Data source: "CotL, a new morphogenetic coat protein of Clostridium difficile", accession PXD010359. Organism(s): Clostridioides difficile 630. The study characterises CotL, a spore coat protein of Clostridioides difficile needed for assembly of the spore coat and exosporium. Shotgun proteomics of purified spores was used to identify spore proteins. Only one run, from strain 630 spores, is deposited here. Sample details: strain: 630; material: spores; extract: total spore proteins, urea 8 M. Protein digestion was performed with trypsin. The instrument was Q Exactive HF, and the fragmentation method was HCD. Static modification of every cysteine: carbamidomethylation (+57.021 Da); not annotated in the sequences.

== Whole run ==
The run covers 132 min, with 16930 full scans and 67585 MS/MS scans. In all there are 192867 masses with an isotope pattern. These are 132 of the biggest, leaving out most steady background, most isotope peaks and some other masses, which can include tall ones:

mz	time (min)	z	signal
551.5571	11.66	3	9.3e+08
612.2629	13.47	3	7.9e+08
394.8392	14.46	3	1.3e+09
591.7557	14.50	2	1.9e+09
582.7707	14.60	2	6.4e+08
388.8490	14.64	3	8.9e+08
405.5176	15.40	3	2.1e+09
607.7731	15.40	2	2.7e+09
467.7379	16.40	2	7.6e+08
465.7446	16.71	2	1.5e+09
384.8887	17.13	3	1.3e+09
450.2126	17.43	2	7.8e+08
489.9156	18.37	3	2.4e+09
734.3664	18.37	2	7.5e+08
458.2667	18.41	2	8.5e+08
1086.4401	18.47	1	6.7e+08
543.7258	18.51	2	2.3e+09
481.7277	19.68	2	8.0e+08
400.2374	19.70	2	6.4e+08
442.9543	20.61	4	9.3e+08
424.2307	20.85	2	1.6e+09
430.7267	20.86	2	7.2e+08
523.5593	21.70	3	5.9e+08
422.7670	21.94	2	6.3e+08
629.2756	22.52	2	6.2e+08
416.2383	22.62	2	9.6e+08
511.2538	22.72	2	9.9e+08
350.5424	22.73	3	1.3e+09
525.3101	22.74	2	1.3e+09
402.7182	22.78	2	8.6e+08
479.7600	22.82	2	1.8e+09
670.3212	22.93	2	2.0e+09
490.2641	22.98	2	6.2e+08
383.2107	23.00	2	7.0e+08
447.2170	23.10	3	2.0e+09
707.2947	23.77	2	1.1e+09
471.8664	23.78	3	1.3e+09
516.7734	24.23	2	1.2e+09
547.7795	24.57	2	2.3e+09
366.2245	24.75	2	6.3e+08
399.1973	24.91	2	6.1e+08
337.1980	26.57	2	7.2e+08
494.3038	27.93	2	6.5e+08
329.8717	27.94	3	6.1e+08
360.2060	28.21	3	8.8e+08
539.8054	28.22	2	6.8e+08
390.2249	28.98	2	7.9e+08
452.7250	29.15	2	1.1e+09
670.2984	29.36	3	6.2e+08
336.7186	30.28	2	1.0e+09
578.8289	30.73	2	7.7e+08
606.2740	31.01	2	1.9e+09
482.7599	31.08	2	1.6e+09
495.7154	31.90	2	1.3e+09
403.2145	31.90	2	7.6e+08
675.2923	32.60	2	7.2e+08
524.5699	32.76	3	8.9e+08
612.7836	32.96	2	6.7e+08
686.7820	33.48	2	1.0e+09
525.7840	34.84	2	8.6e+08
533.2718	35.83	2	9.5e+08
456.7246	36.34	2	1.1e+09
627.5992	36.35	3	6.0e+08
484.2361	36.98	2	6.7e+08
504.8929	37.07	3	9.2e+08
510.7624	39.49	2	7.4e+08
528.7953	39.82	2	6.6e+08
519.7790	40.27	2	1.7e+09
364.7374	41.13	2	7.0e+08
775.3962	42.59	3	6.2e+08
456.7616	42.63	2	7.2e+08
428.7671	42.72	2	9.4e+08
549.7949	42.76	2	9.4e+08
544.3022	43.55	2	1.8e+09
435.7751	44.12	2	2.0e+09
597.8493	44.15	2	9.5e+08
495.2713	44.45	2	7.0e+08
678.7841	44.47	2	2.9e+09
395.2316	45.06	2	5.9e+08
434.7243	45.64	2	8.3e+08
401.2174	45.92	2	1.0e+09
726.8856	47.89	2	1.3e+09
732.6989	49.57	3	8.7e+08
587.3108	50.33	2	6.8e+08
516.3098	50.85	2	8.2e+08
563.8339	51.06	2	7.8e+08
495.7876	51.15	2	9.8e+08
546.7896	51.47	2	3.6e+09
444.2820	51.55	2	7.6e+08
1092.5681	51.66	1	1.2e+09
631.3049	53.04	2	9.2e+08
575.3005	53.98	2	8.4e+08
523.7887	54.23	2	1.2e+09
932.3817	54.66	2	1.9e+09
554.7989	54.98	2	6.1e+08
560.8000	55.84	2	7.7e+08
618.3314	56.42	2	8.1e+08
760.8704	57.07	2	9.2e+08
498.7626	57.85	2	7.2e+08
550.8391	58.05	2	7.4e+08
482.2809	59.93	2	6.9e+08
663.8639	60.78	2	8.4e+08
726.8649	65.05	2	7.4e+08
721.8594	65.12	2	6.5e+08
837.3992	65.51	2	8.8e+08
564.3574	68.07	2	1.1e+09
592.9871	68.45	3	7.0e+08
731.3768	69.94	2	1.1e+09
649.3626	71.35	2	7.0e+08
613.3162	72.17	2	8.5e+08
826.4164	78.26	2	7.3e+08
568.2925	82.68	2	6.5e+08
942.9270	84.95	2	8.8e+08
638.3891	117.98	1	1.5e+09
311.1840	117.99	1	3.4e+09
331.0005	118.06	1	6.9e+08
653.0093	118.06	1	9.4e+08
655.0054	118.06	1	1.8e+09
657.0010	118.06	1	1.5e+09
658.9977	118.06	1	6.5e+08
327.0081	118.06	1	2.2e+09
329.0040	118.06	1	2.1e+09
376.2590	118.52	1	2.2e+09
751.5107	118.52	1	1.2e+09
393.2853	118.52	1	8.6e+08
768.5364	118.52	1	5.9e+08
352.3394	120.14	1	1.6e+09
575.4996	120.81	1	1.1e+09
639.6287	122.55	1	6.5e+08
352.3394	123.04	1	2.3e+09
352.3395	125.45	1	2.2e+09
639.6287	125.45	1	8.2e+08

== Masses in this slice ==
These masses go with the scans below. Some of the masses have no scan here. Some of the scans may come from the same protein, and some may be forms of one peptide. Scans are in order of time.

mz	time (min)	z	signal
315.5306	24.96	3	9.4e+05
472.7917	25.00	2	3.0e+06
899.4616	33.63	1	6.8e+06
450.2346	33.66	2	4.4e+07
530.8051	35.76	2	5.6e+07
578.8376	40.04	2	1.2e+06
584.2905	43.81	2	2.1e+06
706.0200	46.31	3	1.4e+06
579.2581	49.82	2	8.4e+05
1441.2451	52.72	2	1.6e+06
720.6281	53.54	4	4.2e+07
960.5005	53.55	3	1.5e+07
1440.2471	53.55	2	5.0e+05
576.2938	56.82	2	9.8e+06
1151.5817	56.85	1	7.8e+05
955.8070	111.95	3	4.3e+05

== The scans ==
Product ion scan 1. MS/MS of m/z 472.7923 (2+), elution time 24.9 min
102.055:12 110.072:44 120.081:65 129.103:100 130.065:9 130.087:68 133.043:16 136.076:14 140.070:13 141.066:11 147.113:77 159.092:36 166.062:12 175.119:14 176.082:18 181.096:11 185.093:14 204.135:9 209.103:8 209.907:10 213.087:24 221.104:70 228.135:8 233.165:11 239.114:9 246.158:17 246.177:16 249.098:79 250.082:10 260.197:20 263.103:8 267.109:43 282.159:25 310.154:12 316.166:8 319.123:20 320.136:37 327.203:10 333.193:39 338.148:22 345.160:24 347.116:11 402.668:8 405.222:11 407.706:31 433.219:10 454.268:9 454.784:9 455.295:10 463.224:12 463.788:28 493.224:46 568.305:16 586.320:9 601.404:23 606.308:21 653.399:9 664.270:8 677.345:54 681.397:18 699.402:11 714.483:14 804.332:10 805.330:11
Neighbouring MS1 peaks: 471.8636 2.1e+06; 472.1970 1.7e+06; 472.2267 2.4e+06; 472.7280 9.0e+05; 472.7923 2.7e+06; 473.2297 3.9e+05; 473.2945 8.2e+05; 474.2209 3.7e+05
Putative IDs:
1. ETIKNIVK [85%]
Explained peaks:
- y1, 147.11
- y2, 246.18
- y5, 601.40
- y6, 714.48
- b5, 586.32
- b6, 699.40
- y1-18, 129.10
- y1-17, 130.09
- y4-18, 455.30
- b2-18, 213.09
- b4-18, 454.27
- b5-18, 568.31
- b6-18, 681.40
- a1, 102.06
- prec-18^2, 463.79
- int. NIV, 327.20
Likely co-fragmented peptide: EHAICWK (2+, m/z 472.23): b2 267.11, y2 333.19, b3 338.15, y3 493.22, y4 606.31, y5 677.35

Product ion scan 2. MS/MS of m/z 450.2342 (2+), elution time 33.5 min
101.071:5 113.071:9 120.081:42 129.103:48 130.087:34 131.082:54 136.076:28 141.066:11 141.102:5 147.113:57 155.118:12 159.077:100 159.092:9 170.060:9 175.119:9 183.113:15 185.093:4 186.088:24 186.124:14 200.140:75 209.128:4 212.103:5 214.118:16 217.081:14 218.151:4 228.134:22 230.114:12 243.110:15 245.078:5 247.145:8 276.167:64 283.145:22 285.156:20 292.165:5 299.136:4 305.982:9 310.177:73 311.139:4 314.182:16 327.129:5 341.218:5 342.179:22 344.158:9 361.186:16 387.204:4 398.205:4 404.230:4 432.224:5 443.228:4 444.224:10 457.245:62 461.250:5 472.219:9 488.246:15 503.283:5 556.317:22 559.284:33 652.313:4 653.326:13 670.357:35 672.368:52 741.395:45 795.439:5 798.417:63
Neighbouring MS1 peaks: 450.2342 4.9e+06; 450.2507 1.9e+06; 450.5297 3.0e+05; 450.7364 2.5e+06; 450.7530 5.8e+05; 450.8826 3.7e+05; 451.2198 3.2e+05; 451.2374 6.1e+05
Putative IDs:
1. TGANVFYK [99%]
Explained peaks:
- y1, 147.11
- y2, 310.18
- y3, 457.25
- y4, 556.32
- y5, 670.36
- y6, 741.40
- y7, 798.42
- b2, 159.08
- b3, 230.11
- b4, 344.16
- b5, 443.23
- y1-18, 129.10
- y1-17, 130.09
- y2-18, 292.17
- y5-17, 653.33
- b2-18, 141.07
- b3-18, 212.10
- b4-17, 327.13
- a2, 131.08
- int. AN, 186.09
- int. NV-28, 186.12
- int. NV, 214.12
- int. GAN, 243.11
- int. VF, 247.15
- int. FY-28, 283.15
- int. ANV, 285.16
- int. FY, 311.14
- int. GANV, 342.18
- int. NVF, 361.19
- int. ANVF, 432.22
- imm(F), 120.08
- imm(Y), 136.08

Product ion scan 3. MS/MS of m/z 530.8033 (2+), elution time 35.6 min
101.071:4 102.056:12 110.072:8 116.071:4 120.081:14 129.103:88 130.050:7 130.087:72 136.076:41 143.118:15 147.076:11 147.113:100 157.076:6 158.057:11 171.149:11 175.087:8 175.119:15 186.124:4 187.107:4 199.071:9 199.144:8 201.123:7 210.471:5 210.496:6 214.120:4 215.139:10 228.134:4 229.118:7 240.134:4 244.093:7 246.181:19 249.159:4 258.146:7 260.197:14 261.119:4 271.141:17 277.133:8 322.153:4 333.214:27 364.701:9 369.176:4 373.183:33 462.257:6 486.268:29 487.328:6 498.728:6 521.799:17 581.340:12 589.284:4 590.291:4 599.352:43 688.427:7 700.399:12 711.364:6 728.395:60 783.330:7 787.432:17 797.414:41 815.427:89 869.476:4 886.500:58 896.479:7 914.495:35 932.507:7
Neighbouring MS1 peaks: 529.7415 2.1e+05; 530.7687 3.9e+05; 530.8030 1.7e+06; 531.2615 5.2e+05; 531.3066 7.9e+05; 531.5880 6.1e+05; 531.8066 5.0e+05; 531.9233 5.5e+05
Putative IDs:
1. RTDLLESVK [99%]
Explained peaks:
- y1, 147.11
- y2, 246.18
- y3, 333.21
- y4, 462.26
- y6, 688.43
- b3, 373.18
- b4, 486.27
- b5, 599.35
- b6, 728.40
- b6^2, 364.70
- b7, 815.43
- b8, 914.50
- y1-18, 129.10
- y1-17, 130.09
- b5-18, 581.34
- b6-17, 711.36
- b7-18, 797.41
- b8-18, 896.48
- a6, 700.40
- a7, 787.43
- a8, 886.50
- prec-18^2, 521.80
- int. SV, 187.11
- int. DL-28, 201.12
- int. DL, 229.12
- imm(E), 102.06

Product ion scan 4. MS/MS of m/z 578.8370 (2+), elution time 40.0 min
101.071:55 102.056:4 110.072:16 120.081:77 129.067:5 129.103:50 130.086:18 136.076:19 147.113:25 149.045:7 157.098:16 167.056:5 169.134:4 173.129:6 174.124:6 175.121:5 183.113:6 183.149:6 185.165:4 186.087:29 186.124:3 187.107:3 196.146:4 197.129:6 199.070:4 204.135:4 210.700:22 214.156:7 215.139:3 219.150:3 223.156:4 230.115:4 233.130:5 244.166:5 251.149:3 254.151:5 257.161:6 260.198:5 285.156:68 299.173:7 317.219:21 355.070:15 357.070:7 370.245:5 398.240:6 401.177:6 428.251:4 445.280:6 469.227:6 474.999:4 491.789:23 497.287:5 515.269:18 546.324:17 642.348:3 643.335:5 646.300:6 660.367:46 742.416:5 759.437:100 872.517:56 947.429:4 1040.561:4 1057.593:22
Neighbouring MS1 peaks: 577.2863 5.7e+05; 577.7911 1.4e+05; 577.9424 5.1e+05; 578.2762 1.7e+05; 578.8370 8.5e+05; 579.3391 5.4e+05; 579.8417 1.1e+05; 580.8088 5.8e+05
Putative IDs:
1. VGQIVNTQGLK [99%]
Explained peaks:
- y1, 147.11
- y2, 260.20
- y3, 317.22
- y4, 445.28
- y5, 546.32
- y6, 660.37
- y7, 759.44
- y8, 872.52
- y10, 1057.59
- b2, 157.10
- b3, 285.16
- b4, 398.24
- y1-17, 130.09
- y4-17, 428.25
- y6-17, 643.34
- y7-17, 742.42
- y9-18^2, 491.79
- y10-17, 1040.56
- a2, 129.10
- a3, 257.16
- a4, 370.25
- int. GQ, 186.09
- int. TQ, 230.12
- int. GQI, 299.17
- int. NTQG, 401.18
- imm(Q), 101.07

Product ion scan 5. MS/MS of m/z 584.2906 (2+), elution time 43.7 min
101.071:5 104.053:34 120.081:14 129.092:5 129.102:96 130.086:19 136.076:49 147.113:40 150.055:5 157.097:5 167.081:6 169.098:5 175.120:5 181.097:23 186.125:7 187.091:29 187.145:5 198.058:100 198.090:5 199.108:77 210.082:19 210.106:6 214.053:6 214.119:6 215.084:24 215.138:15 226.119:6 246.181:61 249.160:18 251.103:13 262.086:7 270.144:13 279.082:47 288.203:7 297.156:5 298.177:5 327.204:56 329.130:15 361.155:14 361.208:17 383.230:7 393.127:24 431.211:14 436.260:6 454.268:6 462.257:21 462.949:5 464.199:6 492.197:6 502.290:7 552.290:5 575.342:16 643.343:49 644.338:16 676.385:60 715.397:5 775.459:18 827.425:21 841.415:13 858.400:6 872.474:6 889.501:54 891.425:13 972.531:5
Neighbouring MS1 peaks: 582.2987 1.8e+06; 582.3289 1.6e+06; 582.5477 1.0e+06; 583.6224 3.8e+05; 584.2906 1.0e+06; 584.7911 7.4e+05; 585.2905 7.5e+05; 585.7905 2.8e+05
Putative IDs:
1. M[Oxidation]MNVTLTDVK [50%]
2. MM[Oxidation]NVTLTDVK [45%]
The peaks do not settle the modification site.
Explained peaks for the leading candidate:
- y1, 147.11
- y2, 246.18
- y3, 361.21
- y4, 462.26
- y5, 575.34
- y6, 676.39
- y7, 775.46
- y8, 889.50
- b2, 279.08
- b3, 393.13
- b4, 492.20
- y1-18, 129.10
- y1-17, 130.09
- y8-17, 872.47
- b2-64, 215.08
- b3-64, 329.13
- b8-64, 858.40
- a4, 464.20
- prec-64^2, 552.29
- int. TLTD, 431.21
- imm(M), 104.05

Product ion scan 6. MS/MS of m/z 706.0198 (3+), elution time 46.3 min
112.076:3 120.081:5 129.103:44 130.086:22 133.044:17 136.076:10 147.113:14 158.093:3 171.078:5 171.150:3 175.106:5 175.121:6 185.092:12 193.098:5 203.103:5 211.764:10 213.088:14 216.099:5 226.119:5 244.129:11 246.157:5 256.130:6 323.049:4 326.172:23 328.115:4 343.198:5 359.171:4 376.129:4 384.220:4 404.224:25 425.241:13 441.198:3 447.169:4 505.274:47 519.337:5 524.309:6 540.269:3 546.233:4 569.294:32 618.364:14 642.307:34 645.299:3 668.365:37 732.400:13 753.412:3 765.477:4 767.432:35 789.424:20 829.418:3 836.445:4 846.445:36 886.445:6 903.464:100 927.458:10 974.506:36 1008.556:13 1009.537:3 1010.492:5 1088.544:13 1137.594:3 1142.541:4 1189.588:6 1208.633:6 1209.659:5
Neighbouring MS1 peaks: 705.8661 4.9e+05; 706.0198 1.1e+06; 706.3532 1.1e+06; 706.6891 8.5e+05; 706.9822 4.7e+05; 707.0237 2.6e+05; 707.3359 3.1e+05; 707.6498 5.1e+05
Putative IDs:
1. KDPDIVVCTNAGGGNLTGTAR [99%]
Explained peaks:
- y1, 175.12
- y2, 246.16
- y4, 404.22
- y5, 505.27
- y6, 618.36
- y7, 732.40
- y8, 789.42
- y9, 846.45
- y10, 903.46
- y11, 974.51
- y12, 1088.54
- y13, 1189.59
- b2, 244.13
- b5, 569.29
- b6, 668.37
- b7, 767.43
- b7^2, 384.22
- b8, 927.46
- b10, 1142.54
- y1-17, 158.09
- y9-17, 829.42
- y10-17, 886.45
- b2-18, 226.12
- b6-17^2, 326.17
- b9-18, 1010.49
- int. DP-28, 185.09
- int. DP, 213.09
- int. TN, 216.10
- int. DPD, 328.12
- int. CTN, 376.13
- int. PDIV, 425.24
- int. DPDI, 441.20
- int. CTNA, 447.17
- int. PDIVV, 524.31
- imm(C(cam)), 133.04

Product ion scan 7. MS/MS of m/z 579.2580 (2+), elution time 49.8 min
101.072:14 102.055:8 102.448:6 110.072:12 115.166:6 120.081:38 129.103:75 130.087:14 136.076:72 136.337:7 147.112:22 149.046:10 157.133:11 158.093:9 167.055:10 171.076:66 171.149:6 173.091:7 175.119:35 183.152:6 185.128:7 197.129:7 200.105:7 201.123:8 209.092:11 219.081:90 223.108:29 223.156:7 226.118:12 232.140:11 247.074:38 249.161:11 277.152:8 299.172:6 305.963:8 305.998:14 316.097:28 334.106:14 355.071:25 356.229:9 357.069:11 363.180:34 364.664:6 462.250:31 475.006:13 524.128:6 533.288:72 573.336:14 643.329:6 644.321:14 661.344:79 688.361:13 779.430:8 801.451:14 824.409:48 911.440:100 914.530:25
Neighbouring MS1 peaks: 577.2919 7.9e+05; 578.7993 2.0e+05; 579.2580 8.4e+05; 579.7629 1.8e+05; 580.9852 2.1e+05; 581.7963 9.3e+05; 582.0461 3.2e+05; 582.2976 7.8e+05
Putative IDs:
1. DMSYQAVMGR [99%]
Explained peaks:
- y1, 175.12
- y2, 232.14
- y3, 363.18
- y4, 462.25
- y5, 533.29
- y6, 661.34
- y7, 824.41
- y8, 911.44
- b2, 247.07
- b3, 334.11
- y1-17, 158.09
- y6-17, 644.32
- b3-18, 316.10
- a2, 219.08
- int. QA, 200.11
- int. QAV, 299.17
- imm(Q), 101.07
- imm(Y), 136.08

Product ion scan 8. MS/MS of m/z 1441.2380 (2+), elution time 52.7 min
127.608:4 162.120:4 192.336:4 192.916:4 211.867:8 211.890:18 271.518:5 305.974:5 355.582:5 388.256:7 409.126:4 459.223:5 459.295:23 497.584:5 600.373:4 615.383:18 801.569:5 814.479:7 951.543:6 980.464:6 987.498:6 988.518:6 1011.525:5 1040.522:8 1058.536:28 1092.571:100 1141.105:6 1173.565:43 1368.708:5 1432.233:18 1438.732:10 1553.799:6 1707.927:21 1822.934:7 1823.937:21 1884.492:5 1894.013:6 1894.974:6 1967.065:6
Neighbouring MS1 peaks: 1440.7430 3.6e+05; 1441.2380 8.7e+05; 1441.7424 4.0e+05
Putative IDs:
1. IASLTDEEKAN[Deamidated]GVIASSAGNHAQGVALGAK as its M+1 isotope [90%]
Explained peaks:
- y4, 388.26
- y5, 459.30
- y7, 615.38
- y9, 814.48
- y10, 951.54
- y16, 1438.73
- y19, 1707.93
- y20, 1822.93
- y21, 1894.01
- y22^2, 1011.53
- b9, 987.50
- b10, 1058.54
- b11, 1173.57
- b10-18, 1040.52
- prec-17^2, 1432.23
- y20 M+1, 1823.94

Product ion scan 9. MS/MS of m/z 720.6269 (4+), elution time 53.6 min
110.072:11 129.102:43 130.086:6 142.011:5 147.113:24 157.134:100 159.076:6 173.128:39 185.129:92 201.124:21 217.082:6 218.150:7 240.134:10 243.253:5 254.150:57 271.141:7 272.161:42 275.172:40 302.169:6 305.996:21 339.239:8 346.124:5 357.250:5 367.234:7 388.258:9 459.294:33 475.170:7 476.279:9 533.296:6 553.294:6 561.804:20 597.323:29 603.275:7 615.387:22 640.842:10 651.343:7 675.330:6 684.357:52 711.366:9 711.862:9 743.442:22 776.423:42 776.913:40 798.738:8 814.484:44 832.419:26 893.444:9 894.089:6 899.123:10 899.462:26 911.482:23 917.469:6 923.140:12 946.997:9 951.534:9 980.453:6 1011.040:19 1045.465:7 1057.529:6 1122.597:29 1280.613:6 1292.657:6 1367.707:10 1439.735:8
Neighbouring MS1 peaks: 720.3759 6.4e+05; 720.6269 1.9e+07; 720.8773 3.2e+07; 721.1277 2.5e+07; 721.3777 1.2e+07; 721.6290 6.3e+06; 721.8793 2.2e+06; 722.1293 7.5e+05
Putative IDs:
1. IASLTDEEKANGVIASSAGNHAQGVALGAK [99%]
Explained peaks:
- y1, 147.11
- y2, 218.15
- y3, 275.17
- y4, 388.26
- y5, 459.29
- y7, 615.39
- y8, 743.44
- y9, 814.48
- y10, 951.53
- y10^2, 476.28
- y11^2, 533.30
- y12, 1122.60
- y12^2, 561.80
- y13^2, 597.32
- y14^2, 640.84
- y15, 1367.71
- y15^2, 684.36
- y17^2, 776.42
- y20^2, 911.48
- y21^2, 947.00
- y22^2, 1011.04
- y25^3, 798.74
- y26^3, 832.42
- y28^3, 899.12
- b2, 185.13
- b3, 272.16
- y1-18, 129.10
- y1-17, 130.09
- y2-17, 201.12
- y12-17^2, 553.29
- y16-17^2, 711.37
- b3-18, 254.15
- b4-18, 367.23
- b19-17^2, 899.46
- a2, 157.13
- int. AS, 159.08
- int. TD, 217.08
- int. NGV, 271.14
- int. SLT, 302.17
- int. TDE, 346.12
- int. TDEE, 475.17
- imm(H), 110.07
- y16-17^2 M+1, 711.86

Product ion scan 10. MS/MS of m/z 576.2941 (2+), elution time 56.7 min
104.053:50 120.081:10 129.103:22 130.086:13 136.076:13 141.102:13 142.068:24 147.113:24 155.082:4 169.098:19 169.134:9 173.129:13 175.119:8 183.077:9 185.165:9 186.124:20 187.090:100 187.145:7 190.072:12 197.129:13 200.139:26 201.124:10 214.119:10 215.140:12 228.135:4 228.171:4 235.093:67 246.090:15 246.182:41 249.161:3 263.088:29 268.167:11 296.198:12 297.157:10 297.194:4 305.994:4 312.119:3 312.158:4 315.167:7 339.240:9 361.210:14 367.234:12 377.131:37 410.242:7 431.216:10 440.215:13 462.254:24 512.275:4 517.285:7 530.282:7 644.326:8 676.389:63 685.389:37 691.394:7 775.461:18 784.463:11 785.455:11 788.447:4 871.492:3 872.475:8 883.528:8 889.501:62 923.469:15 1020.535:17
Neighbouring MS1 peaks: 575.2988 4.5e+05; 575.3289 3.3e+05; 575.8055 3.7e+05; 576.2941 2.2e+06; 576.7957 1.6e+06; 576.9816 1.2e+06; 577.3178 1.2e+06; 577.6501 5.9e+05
Putative IDs:
1. MMNVTLTDVK [99%]
Explained peaks:
- y1, 147.11
- y2, 246.18
- y3, 361.21
- y4, 462.25
- y6, 676.39
- y7, 775.46
- y8, 889.50
- y9, 1020.54
- b2, 263.09
- b3, 377.13
- y1-18, 129.10
- y1-17, 130.09
- y2-18, 228.17
- y8-18, 871.49
- y8-17, 872.48
- a2, 235.09
- int. VT-28, 173.13
- int. NV-28, 186.12
- int. TL-28, 187.15
- int. TL-18, 197.13
- int. VT, 201.12
- int. NV, 214.12
- int. TL, 215.14
- int. MN, 246.09
- int. NVT-18, 297.16
- int. NVT, 315.17
- int. TLTD, 431.22
- imm(M), 104.05

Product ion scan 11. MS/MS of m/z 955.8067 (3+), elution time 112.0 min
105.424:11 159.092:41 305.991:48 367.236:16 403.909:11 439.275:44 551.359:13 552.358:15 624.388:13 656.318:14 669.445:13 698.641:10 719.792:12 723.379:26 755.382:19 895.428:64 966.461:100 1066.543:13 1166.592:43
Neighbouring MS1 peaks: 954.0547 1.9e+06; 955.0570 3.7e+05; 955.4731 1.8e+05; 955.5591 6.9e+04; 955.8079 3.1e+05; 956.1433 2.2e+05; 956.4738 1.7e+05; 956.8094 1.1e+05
Putative IDs: no confident match

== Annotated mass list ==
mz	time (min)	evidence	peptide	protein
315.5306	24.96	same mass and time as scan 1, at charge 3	ETIKNIVK	tdcB
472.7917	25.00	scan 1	ETIKNIVK	tdcB
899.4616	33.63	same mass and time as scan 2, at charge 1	TGANVFYK	tdcB
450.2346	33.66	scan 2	TGANVFYK	tdcB
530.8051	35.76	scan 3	RTDLLESVK	tdcB
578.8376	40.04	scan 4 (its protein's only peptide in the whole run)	VGQIVNTQGLK	rimM (rests on one peptide)
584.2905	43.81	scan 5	M[Oxidation]MNVTLTDVK (site uncertain)	tdcB
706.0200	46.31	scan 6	KDPDIVVCTNAGGGNLTGTAR	ortB
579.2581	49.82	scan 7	DMSYQAVMGR	ortB
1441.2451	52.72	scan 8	IASLTDEEKAN[Deamidated]GVIASSAGNHAQGVALGAK as its M+1 isotope	tdcB
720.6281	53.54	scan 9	IASLTDEEKANGVIASSAGNHAQGVALGAK	tdcB
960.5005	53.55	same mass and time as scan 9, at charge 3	IASLTDEEKANGVIASSAGNHAQGVALGAK	tdcB
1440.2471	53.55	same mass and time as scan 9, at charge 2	IASLTDEEKANGVIASSAGNHAQGVALGAK	tdcB
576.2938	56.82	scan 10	MMNVTLTDVK	tdcB
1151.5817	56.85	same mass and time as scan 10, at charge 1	MMNVTLTDVK	tdcB
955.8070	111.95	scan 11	no label	-

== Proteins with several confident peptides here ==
- Scans 1, 2, 3, 5, 8, 9 and 10: 5 peptides of L-threonine dehydratase catabolic TdcB (tdcB, Q182J9). These scans cover residues 1-10, 14-30, 35-42 and 61-90 of its 405 residues.
- Scans 6 and 7: 2 peptides of 2-amino-4-ketopentanoate thiolase beta subunit (ortB, Q188N9). These scans cover residues 3-12 and 227-247 of its 470 residues.